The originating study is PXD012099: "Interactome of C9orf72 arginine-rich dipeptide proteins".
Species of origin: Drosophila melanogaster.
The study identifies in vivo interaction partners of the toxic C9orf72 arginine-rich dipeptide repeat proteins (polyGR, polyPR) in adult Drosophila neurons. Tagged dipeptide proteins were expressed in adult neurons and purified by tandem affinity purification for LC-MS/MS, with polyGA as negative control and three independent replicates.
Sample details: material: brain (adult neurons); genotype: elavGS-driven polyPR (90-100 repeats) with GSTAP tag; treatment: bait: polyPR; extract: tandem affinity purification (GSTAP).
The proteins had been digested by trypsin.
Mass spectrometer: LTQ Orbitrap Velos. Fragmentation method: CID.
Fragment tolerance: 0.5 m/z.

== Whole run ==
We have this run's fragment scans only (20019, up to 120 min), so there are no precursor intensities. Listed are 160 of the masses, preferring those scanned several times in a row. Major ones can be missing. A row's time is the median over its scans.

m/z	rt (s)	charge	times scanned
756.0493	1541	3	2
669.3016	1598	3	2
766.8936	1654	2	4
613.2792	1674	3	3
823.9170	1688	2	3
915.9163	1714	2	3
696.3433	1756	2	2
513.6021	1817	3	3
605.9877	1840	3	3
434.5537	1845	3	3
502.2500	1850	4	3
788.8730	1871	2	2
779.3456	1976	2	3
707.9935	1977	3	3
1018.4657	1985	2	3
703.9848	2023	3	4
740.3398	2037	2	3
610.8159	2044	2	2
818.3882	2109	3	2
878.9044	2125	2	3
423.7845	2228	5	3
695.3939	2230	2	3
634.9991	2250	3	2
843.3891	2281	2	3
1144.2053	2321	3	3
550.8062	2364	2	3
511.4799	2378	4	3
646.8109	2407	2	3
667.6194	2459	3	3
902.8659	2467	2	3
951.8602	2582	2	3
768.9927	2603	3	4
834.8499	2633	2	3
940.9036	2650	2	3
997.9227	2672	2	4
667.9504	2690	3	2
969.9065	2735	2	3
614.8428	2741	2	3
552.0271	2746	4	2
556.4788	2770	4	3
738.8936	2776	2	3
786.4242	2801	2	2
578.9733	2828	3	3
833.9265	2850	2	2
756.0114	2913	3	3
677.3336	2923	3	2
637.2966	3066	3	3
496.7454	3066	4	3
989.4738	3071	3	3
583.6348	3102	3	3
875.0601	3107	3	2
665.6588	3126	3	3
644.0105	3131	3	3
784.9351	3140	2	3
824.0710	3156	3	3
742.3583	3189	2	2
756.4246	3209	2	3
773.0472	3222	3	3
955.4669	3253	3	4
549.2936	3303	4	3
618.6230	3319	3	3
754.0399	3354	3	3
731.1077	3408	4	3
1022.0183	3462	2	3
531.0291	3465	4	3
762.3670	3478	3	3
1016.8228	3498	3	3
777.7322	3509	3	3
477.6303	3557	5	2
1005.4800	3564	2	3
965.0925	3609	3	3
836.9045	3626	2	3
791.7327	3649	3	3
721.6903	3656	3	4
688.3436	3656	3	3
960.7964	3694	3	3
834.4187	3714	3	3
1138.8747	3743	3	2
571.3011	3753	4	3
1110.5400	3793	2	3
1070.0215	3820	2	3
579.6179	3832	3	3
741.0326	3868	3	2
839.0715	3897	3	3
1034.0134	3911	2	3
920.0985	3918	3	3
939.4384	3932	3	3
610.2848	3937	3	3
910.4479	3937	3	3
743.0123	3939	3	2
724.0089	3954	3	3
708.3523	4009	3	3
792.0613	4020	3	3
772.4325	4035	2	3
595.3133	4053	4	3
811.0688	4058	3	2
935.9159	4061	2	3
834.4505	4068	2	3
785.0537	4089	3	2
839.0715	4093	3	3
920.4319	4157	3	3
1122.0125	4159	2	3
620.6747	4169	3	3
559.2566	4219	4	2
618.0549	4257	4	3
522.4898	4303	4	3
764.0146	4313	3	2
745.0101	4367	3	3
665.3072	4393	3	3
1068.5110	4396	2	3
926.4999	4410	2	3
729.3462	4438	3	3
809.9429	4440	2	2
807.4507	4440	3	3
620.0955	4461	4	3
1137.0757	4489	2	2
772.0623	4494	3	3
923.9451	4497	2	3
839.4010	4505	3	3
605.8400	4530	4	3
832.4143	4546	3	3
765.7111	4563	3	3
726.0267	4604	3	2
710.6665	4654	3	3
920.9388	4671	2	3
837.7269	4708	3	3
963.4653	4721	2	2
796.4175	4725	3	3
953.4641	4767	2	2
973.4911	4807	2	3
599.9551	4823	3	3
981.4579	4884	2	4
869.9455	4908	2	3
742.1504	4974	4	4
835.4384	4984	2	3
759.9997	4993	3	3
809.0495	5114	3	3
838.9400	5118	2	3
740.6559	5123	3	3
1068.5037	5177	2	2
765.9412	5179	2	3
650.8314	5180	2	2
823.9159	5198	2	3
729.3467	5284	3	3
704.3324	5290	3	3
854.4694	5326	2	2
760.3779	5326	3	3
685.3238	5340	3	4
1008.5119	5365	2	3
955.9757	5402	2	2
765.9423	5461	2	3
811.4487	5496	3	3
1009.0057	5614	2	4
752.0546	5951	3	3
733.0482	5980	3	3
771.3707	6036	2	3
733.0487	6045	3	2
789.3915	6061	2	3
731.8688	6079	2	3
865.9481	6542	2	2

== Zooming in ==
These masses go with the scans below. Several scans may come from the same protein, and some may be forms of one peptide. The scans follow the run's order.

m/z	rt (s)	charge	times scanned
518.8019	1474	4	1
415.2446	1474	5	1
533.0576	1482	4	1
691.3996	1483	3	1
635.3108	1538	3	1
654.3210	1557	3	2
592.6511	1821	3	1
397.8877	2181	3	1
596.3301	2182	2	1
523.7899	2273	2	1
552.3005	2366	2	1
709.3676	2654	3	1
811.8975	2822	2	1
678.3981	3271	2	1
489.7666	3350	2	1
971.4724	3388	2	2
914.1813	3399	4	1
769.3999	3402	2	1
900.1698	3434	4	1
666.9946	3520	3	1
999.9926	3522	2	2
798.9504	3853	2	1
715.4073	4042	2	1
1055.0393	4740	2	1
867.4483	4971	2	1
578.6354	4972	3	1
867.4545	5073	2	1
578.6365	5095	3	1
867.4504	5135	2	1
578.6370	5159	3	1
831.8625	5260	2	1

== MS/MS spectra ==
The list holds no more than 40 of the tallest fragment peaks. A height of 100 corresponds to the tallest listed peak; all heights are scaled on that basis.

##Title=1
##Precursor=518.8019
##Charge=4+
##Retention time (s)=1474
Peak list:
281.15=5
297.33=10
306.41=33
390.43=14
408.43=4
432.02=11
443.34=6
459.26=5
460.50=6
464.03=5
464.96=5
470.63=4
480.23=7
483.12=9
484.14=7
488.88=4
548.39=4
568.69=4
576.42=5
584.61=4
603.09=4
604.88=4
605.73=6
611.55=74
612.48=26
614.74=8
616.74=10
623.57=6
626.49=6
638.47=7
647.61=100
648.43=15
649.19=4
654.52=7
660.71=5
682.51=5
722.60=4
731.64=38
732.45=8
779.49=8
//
Peptide: TEAKPVSKPAAAAAPAPAAKPK
Reliability: strong
Assigned peaks:
306.41 y6^2
390.43 y8^2
432.02 b14^3
443.34 y4
483.12 y16^3
576.42 b12^2
611.55 y6
612.48 y6 M+1
616.74 y14^2
626.49 b6
647.61 b14^2
682.51 y7
731.64 b16^2
779.49 y8

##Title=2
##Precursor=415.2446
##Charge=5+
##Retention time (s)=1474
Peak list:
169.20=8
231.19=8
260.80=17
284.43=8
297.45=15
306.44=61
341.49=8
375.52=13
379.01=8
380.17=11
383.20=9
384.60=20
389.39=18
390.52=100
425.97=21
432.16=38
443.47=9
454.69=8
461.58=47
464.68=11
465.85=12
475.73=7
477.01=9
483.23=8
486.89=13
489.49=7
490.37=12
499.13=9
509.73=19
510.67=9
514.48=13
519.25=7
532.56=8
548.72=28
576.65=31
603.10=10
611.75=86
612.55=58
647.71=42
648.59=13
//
Same neutral mass as scan 1, at another charge and at about the same time. The peaks in common include that scan's b12^2, b14^2, b14^3, y4, y6^2, y8^2 and y16^3.
Peptide: TEAKPVSKPAAAAAPAPAAKPK
Reliability: very strong
Assigned peaks:
231.19 b2
306.44 y6^2
390.52 y8^2
432.16 b14^3
443.47 y4
461.58 y10^2
464.68 b15^3
483.23 y16^3
514.48 y5
548.72 y18^3
576.65 b12^2
603.10 b13-H2O^2
611.75 y6 or b13^2
647.71 b14^2

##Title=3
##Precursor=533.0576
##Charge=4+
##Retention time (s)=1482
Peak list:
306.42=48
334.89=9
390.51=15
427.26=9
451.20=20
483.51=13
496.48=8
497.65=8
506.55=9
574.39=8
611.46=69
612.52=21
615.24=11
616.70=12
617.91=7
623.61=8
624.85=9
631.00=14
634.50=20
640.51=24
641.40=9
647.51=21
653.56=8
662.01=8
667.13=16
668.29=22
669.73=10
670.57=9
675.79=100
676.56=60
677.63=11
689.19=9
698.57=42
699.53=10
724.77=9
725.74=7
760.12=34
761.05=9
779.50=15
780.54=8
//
Peptide: [+57.0215]-TEAKPVSKPAAAAAPAPAAKPK
Reliability: very weak
Close rivals: TE[+57.0215]AKPVSKPAAAAAPAPAAKPK, very weak
Assigned peaks (first sequence):
306.42 y6^2
611.46 y6
612.52 y6 M+1
616.70 y14^2
640.51 b13^2
675.79 b14^2
724.77 b15^2
760.12 b16^2
779.50 y8
780.54 y8 M+1

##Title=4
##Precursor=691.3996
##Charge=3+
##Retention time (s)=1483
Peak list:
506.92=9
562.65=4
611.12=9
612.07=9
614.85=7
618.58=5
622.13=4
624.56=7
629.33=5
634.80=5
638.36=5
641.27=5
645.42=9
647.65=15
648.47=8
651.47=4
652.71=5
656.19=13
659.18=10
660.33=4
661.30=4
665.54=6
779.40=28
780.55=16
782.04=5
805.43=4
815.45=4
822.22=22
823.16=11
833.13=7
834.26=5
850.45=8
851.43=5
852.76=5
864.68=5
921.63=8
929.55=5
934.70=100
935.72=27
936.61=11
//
Peptide: TEAKPVSKPAAAAAPAPAAKPK
Reliability: strong
Assigned peaks:
647.65 b14^2
779.40 y8
780.55 y8 M+1
815.45 b18^2
822.22 y18^2
850.45 y9
851.43 y9 M+1

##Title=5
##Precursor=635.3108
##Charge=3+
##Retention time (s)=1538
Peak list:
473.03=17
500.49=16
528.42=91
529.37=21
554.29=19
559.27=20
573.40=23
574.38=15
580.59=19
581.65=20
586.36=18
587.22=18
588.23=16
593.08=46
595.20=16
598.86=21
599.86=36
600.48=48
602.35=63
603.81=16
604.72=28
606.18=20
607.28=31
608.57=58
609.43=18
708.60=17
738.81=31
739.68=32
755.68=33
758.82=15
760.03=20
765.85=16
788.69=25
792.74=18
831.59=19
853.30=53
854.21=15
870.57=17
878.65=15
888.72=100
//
Peptide: KAEVTESC[+57.0215]EDNLPQKR
Reliability: very strong
Assigned peaks:
500.49 y8^2
528.42 y4
580.59 y9^2
593.08 y15^3
738.81 y12^2
755.68 y6
788.69 y13^2
853.30 y14^2
870.57 y7
888.72 y15^2

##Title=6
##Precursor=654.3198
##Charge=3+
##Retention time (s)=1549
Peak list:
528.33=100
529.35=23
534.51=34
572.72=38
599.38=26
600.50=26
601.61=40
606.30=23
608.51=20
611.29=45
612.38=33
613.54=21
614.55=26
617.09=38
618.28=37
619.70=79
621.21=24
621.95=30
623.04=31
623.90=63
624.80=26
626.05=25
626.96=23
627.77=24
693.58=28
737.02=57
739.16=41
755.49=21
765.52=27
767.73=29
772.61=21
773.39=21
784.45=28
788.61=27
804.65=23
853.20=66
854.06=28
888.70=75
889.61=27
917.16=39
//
Peptide: [+57.0215]-KAEVTESC[+57.0215]EDNLPQKR
Reliability: very weak
Close rivals: KAE[+57.0215]VTESC[+57.0215]EDNLPQKR, very weak; KAEVTE[+57.0215]SC[+57.0215]EDNLPQKR, very weak; K[+57.0215]AEVTESC[+57.0215]EDNLPQKR, very weak
Assigned peaks (first sequence):
528.33 y4
529.35 y4 M+1
623.90 y10^2
739.16 y12^2
755.49 y6
784.45 b7-H2O
788.61 y13^2
853.20 y14^2
888.70 y15^2

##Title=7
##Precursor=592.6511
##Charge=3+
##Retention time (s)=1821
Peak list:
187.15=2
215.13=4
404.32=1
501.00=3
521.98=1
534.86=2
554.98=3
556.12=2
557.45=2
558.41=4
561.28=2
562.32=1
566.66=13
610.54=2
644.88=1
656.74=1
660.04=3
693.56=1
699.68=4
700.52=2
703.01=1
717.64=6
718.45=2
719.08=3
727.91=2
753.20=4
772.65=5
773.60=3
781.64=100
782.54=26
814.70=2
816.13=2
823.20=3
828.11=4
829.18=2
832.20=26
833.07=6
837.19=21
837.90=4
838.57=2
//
Peptide: LTGADVELTKQTDKEK
Reliability: strong
Assigned peaks:
187.15 a2
215.13 b2
557.45 b6
660.04 y11^2
717.64 y12^2
753.20 y13^2
781.64 y14^2
832.20 y15^2

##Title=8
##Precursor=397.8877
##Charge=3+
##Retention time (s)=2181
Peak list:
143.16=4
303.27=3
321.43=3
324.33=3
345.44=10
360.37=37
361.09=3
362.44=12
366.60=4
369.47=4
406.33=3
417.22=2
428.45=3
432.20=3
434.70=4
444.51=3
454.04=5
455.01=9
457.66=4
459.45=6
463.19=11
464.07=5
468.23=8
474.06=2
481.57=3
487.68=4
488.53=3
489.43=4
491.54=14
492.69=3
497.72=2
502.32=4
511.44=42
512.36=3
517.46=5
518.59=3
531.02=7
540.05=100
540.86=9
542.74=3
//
Peptide: IPLH[+57.0215]ELEQR
Reliability: very weak
Close rivals: IPLHE[+57.0215]LEQR, very weak; IPLHELE[+57.0215]QR, very weak; [+57.0215]-IPLHELEQR, very weak
Assigned peaks (first sequence):
303.27 y2
360.37 y8^3
432.20 y3
491.54 y7^2
540.05 y8^2

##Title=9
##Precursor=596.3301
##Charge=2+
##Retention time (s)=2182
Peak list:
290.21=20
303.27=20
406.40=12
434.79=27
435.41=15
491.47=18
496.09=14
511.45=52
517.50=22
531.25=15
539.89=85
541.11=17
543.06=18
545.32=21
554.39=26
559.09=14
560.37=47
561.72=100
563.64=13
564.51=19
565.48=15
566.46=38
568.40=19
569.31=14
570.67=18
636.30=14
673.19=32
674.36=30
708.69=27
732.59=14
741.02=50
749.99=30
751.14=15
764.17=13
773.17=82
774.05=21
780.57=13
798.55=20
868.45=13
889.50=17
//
Peptide: IPLH[+57.0215]ELEQR
Reliability: moderate
Assigned peaks:
303.27 y2
434.79 y6^2
491.47 y7^2
539.89 y8^2
545.32 y4
868.45 y6
889.50 b7

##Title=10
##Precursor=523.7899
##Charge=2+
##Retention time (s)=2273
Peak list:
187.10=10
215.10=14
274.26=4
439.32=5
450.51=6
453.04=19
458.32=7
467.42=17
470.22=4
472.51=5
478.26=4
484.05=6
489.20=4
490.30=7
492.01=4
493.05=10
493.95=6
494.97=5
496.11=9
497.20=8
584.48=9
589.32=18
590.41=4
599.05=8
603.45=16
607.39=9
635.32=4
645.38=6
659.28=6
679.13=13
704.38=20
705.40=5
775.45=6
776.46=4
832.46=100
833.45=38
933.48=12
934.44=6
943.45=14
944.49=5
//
Peptide: LTGADVELTK
Reliability: very strong
Assigned peaks:
187.10 a2
215.10 b2
458.32 b5
467.42 y9^2
490.30 y4
589.32 y5
590.41 y5 M+1
704.38 y6
705.40 y6 M+1
775.45 y7
832.46 y8
833.45 y8 M+1
933.48 y9
934.44 y9 M+1

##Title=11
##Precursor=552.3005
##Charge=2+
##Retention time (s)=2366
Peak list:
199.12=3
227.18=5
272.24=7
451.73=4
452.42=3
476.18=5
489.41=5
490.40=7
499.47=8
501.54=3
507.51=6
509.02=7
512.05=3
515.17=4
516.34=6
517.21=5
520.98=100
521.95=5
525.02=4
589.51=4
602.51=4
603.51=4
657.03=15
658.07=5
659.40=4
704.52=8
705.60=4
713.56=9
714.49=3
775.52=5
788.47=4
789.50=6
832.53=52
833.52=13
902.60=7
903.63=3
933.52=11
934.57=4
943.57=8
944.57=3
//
Relative to scan 10, this peptide measures about 57.02 Da heavier. Recurring here: scan 10's y4, y5, y6, y7, y8 and y9. Moved by the same mass: that scan's b2 to 272.24.
Peptide: [+57.0215]-LTGADVELTK
Reliability: moderate
Assigned peaks:
272.24 b2
490.40 y4
589.51 y5
704.52 y6
705.60 y6 M+1
775.52 y7
832.53 y8
833.52 y8 M+1
933.52 y9
934.57 y9 M+1

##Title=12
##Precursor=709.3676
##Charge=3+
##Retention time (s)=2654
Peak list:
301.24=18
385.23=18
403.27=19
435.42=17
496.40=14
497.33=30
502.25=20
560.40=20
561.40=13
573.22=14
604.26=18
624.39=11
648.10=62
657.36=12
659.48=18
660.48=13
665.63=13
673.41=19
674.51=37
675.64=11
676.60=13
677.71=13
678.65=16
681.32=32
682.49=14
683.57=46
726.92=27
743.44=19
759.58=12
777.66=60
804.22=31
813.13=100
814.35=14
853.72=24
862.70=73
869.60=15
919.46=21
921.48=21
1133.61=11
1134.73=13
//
Peptide: [+42.0106]-SDSAVATSASPVAAPPATVEKK
Reliability: strong
Assigned peaks:
385.23 b4-H2O
403.27 b4
435.42 y8^2
502.25 b5
573.22 b6
648.10 y13^2
674.51 b7 or y14-H2O^2
683.57 y14^2
743.44 b8-H2O
777.66 y16^2
813.13 y17^2
862.70 y18^2
869.60 y8
919.46 b10

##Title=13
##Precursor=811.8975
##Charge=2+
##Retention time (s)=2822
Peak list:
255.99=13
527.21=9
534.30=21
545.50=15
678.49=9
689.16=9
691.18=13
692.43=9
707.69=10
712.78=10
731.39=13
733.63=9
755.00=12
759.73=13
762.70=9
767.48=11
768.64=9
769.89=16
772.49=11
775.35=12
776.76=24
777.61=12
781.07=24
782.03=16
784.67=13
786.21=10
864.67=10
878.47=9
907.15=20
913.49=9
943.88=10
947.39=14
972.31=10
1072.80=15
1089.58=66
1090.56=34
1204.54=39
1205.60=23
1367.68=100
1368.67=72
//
Peptide: [+57.0215]-VVYDPQTAEELSSK
Reliability: very weak
Assigned peaks:
534.30 b4
545.50 y10^2
692.43 y6
731.39 a6
913.49 b8-H2O
1089.58 y10
1090.56 y10 M+1
1204.54 y11
1205.60 y11 M+1
1367.68 y12
1368.67 y12 M+1

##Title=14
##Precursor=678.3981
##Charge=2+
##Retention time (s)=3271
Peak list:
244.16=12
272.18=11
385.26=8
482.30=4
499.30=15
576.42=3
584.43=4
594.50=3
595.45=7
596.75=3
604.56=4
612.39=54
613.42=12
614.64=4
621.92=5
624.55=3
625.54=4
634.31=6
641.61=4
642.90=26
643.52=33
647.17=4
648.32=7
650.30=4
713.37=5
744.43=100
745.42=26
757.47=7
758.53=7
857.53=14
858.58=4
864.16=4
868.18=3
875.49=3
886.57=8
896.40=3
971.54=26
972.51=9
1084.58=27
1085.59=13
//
Peptide: [+57.0215]-TLLNIPATQVTK
Reliability: moderate
Assigned peaks:
244.16 a2
272.18 b2
385.26 b3
482.30 b4-NH3
499.30 b4
576.42 y5
584.43 a5
594.50 b5-H2O
595.45 b5-NH3
612.39 b5
613.42 b5 M+1
744.43 y7
745.42 y7 M+1
857.53 y8
858.58 y8 M+1
971.54 y9
972.51 y9 M+1
1084.58 y10
1085.59 y10 M+1

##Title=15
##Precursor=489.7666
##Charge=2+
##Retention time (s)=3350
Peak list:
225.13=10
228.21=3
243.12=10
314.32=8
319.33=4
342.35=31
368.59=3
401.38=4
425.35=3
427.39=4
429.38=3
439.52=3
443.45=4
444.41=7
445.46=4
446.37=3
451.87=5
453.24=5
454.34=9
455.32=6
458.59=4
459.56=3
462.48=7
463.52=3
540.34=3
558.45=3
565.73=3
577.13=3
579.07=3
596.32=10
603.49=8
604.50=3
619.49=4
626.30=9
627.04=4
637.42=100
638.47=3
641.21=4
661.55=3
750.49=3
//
Peptide: [+42.0106]-SLVPTTYR
Reliability: very strong
Assigned peaks:
225.13 b2-H2O
243.12 b2
314.32 a3
342.35 b3
637.42 y5
638.47 y5 M+1

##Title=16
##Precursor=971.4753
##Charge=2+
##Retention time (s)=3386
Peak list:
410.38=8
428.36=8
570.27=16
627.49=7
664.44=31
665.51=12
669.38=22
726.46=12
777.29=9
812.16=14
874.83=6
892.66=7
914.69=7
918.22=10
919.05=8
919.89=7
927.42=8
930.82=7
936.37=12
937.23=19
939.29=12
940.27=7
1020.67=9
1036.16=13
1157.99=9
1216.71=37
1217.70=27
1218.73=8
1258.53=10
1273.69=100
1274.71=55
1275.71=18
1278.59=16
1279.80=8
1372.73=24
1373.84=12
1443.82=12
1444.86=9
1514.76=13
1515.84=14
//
Peptide: C[+57.0215]PAVAAVGPVENLPDYNR
Reliability: strong
Assigned peaks:
410.38 b4-H2O
428.36 b4
570.27 b6
664.44 y5
665.51 y5 M+1
669.38 b7
726.46 b8
1020.67 y8
1216.71 y10
1217.70 y10 M+1
1273.69 y11
1274.71 y11 M+1
1278.59 b13
1372.73 y12
1373.84 y12 M+1
1443.82 y13
1444.86 y13 M+1
1514.76 y14
1515.84 y14 M+1

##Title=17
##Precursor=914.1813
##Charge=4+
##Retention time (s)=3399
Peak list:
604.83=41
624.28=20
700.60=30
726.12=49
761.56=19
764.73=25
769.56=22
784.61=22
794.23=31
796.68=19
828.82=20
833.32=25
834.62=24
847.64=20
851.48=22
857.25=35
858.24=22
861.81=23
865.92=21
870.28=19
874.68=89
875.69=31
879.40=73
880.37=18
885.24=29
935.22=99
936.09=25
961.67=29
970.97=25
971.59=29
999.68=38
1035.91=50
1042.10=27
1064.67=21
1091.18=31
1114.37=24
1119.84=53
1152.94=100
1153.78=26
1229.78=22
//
Peptide: no reliable match

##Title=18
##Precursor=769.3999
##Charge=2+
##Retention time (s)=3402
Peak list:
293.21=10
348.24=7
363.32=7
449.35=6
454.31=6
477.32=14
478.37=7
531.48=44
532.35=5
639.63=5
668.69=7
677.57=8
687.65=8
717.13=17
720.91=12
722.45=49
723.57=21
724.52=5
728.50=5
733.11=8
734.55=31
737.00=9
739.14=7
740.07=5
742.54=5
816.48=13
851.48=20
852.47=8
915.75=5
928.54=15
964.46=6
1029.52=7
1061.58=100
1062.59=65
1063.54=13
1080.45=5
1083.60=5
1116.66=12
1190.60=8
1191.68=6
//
Peptide: LAYEPIEPYVSTR
Reliability: very strong
Assigned peaks:
348.24 b3
363.32 y3
449.35 a4
477.32 b4
531.48 y9^2
677.57 y11^2
722.45 y6
723.57 y6 M+1
816.48 b7
851.48 y7
852.47 y7 M+1
964.46 y8
1061.58 y9
1062.59 y9 M+1
1190.60 y10
1191.68 y10 M+1

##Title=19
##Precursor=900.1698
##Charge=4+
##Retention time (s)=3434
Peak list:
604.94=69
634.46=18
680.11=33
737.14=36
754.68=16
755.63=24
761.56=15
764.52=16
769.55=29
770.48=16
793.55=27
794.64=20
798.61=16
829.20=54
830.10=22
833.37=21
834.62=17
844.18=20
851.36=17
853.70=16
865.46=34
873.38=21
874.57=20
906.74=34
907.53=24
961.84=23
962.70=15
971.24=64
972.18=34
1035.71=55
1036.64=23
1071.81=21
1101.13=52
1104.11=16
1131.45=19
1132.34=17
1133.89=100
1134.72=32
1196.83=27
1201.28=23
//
Peptide: VVVSFNVNHTVDSEEEPEIN[+0.9840]PNADKPDLGEM[+15.9949]R
Reliability: very weak
Close rivals: VVVSFNVNHTVDSEEEPEINPN[+0.9840]ADKPDLGEM[+15.9949]R, very weak; VVVSFNVN[+0.9840]HTVDSEEEPEINPNADKPDLGEM[+15.9949]R, very weak; VVVSFN[+0.9840]VNHTVDSEEEPEINPNADKPDLGEM[+15.9949]R, very weak
Assigned peaks (first sequence):
680.11 y12^2
764.52 b14^2
829.20 b15^2
833.37 y7
834.62 y22^3
1196.83 b11

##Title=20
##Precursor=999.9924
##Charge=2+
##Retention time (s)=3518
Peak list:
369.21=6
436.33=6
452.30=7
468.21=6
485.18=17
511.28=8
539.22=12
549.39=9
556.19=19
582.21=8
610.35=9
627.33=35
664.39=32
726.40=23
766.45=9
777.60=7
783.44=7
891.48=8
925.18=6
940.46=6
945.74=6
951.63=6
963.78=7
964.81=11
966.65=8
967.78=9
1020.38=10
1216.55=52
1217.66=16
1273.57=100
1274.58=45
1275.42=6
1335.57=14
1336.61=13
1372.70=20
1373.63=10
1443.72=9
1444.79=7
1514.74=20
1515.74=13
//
Compared with scan 16, the neutral mass is about 57.03 Da heavier. Recurring here: scan 16's y5, y8, y10, y11, y12, y13 and y14. Shifted by that mass: that scan's b4 to 485.18, b6 to 627.33, b7 to 726.40, b8 to 783.44, b13 to 1335.57.
Peptide: [+57.0215]-C[+57.0215]PAVAAVGPVENLPDYNR
Reliability: moderate
Assigned peaks:
452.30 y3
468.21 b4-NH3
485.18 b4
539.22 b5-NH3
556.19 b5
627.33 b6
664.39 y5
726.40 b7
783.44 b8
891.48 y7 or y17^2
951.63 a10
1020.38 y8
1216.55 y10
1217.66 y10 M+1
1273.57 y11
1274.58 y11 M+1
1335.57 b13
1336.61 b13 M+1
1372.70 y12
1373.63 y12 M+1
1443.72 y13
1444.79 y13 M+1
1514.74 y14
1515.74 y14 M+1

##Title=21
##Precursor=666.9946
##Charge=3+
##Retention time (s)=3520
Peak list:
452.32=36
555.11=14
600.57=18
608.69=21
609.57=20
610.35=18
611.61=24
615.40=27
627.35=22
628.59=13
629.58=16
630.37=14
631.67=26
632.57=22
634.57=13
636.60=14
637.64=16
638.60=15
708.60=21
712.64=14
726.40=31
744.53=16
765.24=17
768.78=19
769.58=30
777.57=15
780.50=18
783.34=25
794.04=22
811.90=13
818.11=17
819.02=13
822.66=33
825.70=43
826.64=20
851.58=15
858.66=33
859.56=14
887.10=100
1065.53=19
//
Peptide: none found

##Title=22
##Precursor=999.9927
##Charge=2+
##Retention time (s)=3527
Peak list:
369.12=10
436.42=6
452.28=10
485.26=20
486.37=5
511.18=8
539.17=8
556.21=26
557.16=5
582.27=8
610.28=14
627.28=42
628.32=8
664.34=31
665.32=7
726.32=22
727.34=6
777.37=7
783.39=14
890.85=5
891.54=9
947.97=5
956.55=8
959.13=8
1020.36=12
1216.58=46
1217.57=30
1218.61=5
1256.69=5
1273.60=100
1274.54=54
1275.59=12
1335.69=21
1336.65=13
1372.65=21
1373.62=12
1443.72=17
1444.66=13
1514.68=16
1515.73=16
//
Against scan 16, the neutral mass is about 57.03 Da heavier. Recurring here: scan 16's y5, y8, y10, y11, y12, y13 and y14. Shifted by that mass: that scan's b4 to 485.26, b6 to 627.28, b7 to 726.32, b8 to 783.39, b13 to 1335.69.
Peptide: [+57.0215]-C[+57.0215]PAVAAVGPVENLPDYNR
Reliability: moderate
Assigned peaks:
369.12 b3-NH3
452.28 y3
485.26 b4
486.37 b4 M+1
539.17 b5-NH3
556.21 b5
557.16 b5 M+1
610.28 b6-NH3
627.28 b6
628.32 b6 M+1
664.34 y5
665.32 y5 M+1
726.32 b7
727.34 b7 M+1
777.37 y6
783.39 b8
891.54 y7 or y17^2
1020.36 y8
1216.58 y10
1217.57 y10 M+1
1256.69 y11-NH3
1273.60 y11
1274.54 y11 M+1
1335.69 b13
1336.65 b13 M+1
1372.65 y12
1373.62 y12 M+1
1443.72 y13
1444.66 y13 M+1
1514.68 y14
1515.73 y14 M+1

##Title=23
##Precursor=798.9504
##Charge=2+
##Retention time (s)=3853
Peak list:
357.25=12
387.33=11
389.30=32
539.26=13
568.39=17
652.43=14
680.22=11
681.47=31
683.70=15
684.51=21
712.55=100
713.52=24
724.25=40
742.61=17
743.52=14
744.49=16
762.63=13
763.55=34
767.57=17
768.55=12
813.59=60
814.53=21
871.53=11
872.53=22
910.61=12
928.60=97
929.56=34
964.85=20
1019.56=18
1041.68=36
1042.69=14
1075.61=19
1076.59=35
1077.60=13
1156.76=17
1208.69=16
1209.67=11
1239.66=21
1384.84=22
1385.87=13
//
Peptide: LVGGNDLDTPLIITR
Reliability: very strong
Assigned peaks:
389.30 y3
539.26 b6-NH3
652.43 b7-NH3
712.55 y6
713.52 y6 M+1
742.61 y14^2
813.59 y7
814.53 y7 M+1
910.61 y8-H2O
928.60 y8
929.56 y8 M+1
1041.68 y9
1042.69 y9 M+1
1156.76 y10
1208.69 b12
1209.67 b12 M+1
1384.84 y13
1385.87 y13 M+1

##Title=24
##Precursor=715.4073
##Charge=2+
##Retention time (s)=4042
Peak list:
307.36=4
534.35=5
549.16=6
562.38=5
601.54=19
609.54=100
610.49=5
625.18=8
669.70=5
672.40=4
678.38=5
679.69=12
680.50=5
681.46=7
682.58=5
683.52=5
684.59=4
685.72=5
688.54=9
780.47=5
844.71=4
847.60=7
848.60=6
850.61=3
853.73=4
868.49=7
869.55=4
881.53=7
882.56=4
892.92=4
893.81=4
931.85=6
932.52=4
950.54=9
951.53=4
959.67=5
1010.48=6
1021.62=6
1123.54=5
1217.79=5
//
Peptide: LVPVAGLVD[+57.0215]SFQK
Reliability: weak
Close rivals: LVPVAGLVDSFQK[+57.0215], very weak
Assigned peaks (first sequence):
609.54 y11^2
681.46 y5
780.47 y6
932.52 y8-H2O
950.54 y8
951.53 y8 M+1
1021.62 y9
1217.79 y11

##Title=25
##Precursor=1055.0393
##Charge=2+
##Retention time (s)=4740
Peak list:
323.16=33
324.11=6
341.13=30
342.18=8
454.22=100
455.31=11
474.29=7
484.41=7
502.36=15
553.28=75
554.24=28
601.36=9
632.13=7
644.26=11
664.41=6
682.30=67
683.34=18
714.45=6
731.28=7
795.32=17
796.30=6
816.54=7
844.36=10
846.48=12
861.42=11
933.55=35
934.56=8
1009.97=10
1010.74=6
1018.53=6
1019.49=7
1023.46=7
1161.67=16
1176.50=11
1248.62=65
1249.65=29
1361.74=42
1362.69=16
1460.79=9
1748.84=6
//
Peptide: GYNANEVISDISSDGILTIK
Reliability: very strong
Assigned peaks:
474.29 y4
632.13 b6-NH3
644.26 y6
731.28 b7-NH3
795.32 y15^2
844.36 b8-NH3
846.48 y8
861.42 b8
933.55 y9
934.56 y9 M+1
1161.67 y11
1176.50 b11
1248.62 y12
1249.65 y12 M+1
1361.74 y13
1362.69 y13 M+1
1460.79 y14
1748.84 b17

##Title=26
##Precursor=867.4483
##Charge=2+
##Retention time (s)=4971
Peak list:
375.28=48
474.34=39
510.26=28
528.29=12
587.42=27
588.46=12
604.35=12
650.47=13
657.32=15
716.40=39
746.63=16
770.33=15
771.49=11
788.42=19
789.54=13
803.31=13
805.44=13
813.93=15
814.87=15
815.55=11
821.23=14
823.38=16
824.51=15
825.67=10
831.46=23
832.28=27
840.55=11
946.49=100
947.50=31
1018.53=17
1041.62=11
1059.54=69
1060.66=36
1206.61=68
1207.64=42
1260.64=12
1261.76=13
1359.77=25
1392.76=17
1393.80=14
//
Peptide: ELVE[+57.0215]FLTEEIVAER
Reliability: strong
Assigned peaks:
375.28 y3
474.34 y4
510.26 b4-H2O
528.29 b4
587.42 y5
588.46 y5 M+1
657.32 b5-H2O
716.40 y6
746.63 y12^2
770.33 b6-H2O
788.42 b6
946.49 y8
947.50 y8 M+1
1018.53 b8
1041.62 y9-H2O
1059.54 y9
1060.66 y9 M+1
1206.61 y10
1207.64 y10 M+1
1260.64 b10
1359.77 b11
1392.76 y11
1393.80 y11 M+1

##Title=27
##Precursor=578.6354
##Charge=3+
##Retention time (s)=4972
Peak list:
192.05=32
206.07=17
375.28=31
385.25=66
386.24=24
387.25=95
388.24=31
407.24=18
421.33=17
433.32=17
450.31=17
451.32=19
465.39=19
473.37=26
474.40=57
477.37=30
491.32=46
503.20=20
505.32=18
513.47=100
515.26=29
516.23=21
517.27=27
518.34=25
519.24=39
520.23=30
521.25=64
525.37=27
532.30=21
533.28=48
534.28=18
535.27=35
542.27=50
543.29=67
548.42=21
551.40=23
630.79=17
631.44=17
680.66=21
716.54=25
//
Peptide: ELVEFLTE[+57.0215]EIVAER
Reliability: very weak
Close rivals: ELVE[+57.0215]FLTEEIVAER, very weak; E[+57.0215]LVEFLTEEIVAER, very weak; ELVEFLTEE[+57.0215]IVAER, very weak
Assigned peaks (first sequence):
375.28 y3
474.40 y4
630.79 b10^2
680.66 b11^2
716.54 y6

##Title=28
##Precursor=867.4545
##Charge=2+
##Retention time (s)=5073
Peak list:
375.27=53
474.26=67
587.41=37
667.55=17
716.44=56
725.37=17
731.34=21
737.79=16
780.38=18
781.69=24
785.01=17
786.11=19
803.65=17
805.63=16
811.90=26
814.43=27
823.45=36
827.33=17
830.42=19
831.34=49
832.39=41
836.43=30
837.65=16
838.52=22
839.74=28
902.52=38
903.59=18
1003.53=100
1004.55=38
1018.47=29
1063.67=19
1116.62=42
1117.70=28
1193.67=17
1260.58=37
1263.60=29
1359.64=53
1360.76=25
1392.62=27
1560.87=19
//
The same precursor as scan 26, but 2 min later. A modification may sit on another residue here, which would move the fragments between the two sites. Recurring here: scan 26's b8, b10, b11, y3, y4, y5, y6 and y11.
Peptide: ELVEFLTE[+57.0215]EIVAER
Reliability: strong
Assigned peaks:
375.27 y3
474.26 y4
587.41 y5
716.44 y6
731.34 b6
814.43 b7-H2O
902.52 y7
903.59 y7 M+1
1003.53 y8
1004.55 y8 M+1
1018.47 b8
1116.62 y9
1117.70 y9 M+1
1260.58 b10
1263.60 y10
1359.64 b11
1360.76 b11 M+1
1392.62 y11

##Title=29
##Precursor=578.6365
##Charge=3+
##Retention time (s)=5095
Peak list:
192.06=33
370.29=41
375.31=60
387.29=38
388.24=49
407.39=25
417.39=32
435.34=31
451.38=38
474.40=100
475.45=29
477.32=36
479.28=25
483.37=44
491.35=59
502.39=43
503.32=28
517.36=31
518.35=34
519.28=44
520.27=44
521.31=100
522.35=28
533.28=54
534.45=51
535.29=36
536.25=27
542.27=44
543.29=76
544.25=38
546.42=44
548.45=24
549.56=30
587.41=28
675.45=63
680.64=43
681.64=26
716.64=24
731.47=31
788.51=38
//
Peptide: ELVEFLTE[+57.0215]EIVAER
Reliability: very weak
Close rivals: [+57.0215]-ELVEFLTEEIVAER, very weak; ELVEFLTEE[+57.0215]IVAER, very weak
Assigned peaks (first sequence):
375.31 y3
474.40 y4
475.45 y4 M+1
502.39 y8^2
587.41 y5
680.64 b11^2
731.47 b6

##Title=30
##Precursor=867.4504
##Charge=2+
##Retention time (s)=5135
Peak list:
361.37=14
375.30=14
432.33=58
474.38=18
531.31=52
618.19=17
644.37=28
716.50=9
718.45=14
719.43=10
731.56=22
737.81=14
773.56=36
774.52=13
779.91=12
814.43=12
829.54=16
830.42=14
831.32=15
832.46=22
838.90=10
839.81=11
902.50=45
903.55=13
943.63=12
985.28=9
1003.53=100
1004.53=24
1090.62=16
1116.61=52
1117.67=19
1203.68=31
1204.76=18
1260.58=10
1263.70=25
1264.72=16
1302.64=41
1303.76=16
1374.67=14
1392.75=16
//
Same precursor as scan 28. A modification may sit on another residue here, which would move the fragments between the two sites. Recurring here: scan 28's b6, y7, y8, y9, y10 and y11.
Peptide: ELVEFLTEEIVAE[+57.0215]R
Reliability: moderate
Assigned peaks:
361.37 y2
432.33 y3
531.31 y4
644.37 y5
731.56 b6
773.56 y6
774.52 y6 M+1
814.43 b7-H2O
832.46 b7
902.50 y7
903.55 y7 M+1
1003.53 y8
1004.53 y8 M+1
1090.62 b9
1116.61 y9
1117.67 y9 M+1
1203.68 b10
1204.76 b10 M+1
1263.70 y10
1264.72 y10 M+1
1302.64 b11
1303.76 b11 M+1
1374.67 y11-H2O
1392.75 y11

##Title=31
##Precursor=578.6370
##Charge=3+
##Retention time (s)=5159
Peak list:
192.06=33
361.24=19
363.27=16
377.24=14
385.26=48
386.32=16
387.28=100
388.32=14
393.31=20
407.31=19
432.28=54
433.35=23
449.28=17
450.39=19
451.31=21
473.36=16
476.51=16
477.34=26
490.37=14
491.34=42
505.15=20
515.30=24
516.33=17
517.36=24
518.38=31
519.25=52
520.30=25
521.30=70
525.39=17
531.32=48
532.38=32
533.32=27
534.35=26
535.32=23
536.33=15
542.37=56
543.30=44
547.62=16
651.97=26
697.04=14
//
Peptide: ELVEFLTEEIVAE[+57.0215]R
Reliability: weak
Assigned peaks:
361.24 y2
387.28 y6^2
432.28 y3
531.32 y4
651.97 b11^2
697.04 y11^2

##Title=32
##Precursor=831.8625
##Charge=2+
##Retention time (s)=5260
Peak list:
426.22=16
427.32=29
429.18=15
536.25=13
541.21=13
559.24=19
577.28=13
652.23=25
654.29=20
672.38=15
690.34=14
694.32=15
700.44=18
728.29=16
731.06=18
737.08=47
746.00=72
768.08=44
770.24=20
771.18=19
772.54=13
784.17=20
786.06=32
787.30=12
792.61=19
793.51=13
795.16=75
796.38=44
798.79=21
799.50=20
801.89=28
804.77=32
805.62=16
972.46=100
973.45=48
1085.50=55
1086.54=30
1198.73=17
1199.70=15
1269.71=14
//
Peptide: GMGMISTLFNDDSM[+15.9949]K
Reliability: weak
Assigned peaks:
559.24 b6-H2O
577.28 b6

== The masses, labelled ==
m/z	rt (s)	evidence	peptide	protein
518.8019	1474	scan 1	TEAKPVSKPAAAAAPAPAAKPK	Mitofilin
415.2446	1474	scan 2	TEAKPVSKPAAAAAPAPAAKPK	Mitofilin
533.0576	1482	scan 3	[+57.0215]-TEAKPVSKPAAAAAPAPAAKPK (only a guess)	Mitofilin, if the peptide is right
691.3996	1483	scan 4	TEAKPVSKPAAAAAPAPAAKPK	Mitofilin
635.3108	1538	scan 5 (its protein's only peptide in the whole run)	KAEVTESC[+57.0215]EDNLPQKR	Cnot4 (rests on one peptide)
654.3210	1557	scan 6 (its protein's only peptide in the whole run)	[+57.0215]-KAEVTESC[+57.0215]EDNLPQKR (only a guess)	Cnot4, if the peptide is right (rests on one peptide)
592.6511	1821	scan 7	LTGADVELTKQTDKEK	CG6459 protein (A0APE4)
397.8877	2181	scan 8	IPLH[+57.0215]ELEQR (only a guess)	UQCR-C1, if the peptide is right
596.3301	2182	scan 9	IPLH[+57.0215]ELEQR (uncertain)	UQCR-C1, if the peptide is right
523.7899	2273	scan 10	LTGADVELTK	CG6459 protein (A0APE4)
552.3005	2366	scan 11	[+57.0215]-LTGADVELTK (uncertain)	CG6459 protein (A0APE4), if the peptide is right
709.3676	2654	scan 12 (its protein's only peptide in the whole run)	[+42.0106]-SDSAVATSASPVAAPPATVEKK	His1 (rests on one peptide)
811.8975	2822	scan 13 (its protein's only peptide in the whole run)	[+57.0215]-VVYDPQTAEELSSK (only a guess)	ScsbetaA, if the peptide is right (rests on one peptide)
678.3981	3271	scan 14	[+57.0215]-TLLNIPATQVTK (uncertain)	UQCR-C1, if the peptide is right
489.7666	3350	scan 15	[+42.0106]-SLVPTTYR	IP01061p (Q9VSX2)
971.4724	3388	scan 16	C[+57.0215]PAVAAVGPVENLPDYNR	UQCR-C1
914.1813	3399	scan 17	no label	-
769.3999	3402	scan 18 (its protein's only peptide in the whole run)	LAYEPIEPYVSTR	CG45078 (rests on one peptide)
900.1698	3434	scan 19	VVVSFNVNHTVDSEEEPEIN[+0.9840]PNADKPDLGEM[+15.9949]R (only a guess)	CG6459 protein (A0APE4), if the peptide is right
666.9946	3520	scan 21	no label	-
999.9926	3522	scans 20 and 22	[+57.0215]-C[+57.0215]PAVAAVGPVENLPDYNR (uncertain)	UQCR-C1, if the peptide is right
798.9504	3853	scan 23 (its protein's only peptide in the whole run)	LVGGNDLDTPLIITR	Zasp66 (rests on one peptide)
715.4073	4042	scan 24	LVPVAGLVD[+57.0215]SFQK (only a guess)	ATPsynD, if the peptide is right
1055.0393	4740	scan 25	GYNANEVISDISSDGILTIK	IP01061p (Q9VSX2)
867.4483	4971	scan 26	ELVE[+57.0215]FLTEEIVAER	CG6459 protein (A0APE4)
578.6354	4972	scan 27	ELVEFLTE[+57.0215]EIVAER (only a guess)	CG6459 protein (A0APE4), if the peptide is right
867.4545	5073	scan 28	ELVEFLTE[+57.0215]EIVAER	CG6459 protein (A0APE4)
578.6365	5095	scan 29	ELVEFLTE[+57.0215]EIVAER (only a guess)	CG6459 protein (A0APE4), if the peptide is right
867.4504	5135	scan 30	ELVEFLTEEIVAE[+57.0215]R (uncertain)	CG6459 protein (A0APE4), if the peptide is right
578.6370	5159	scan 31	ELVEFLTEEIVAE[+57.0215]R (only a guess)	CG6459 protein (A0APE4), if the peptide is right
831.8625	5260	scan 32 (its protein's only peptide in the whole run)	GMGMISTLFNDDSM[+15.9949]K (uncertain)	Prat, if the peptide is right (rests on one peptide)

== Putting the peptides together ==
- Scans 7, 10, 26 and 28: 3 peptides of CG6459 protein (CG6459, A0APE4). These scans cover residues 72-85 and 104-119 of its 263 residues. Scans 11, 19, 27, 29, 30 and 31 may belong here too.
- Scans 15 and 25: 2 peptides of IP01061p (BEST:GH12586, Q9VSX2). These scans cover residues 2-9 and 151-170 of its 200 residues.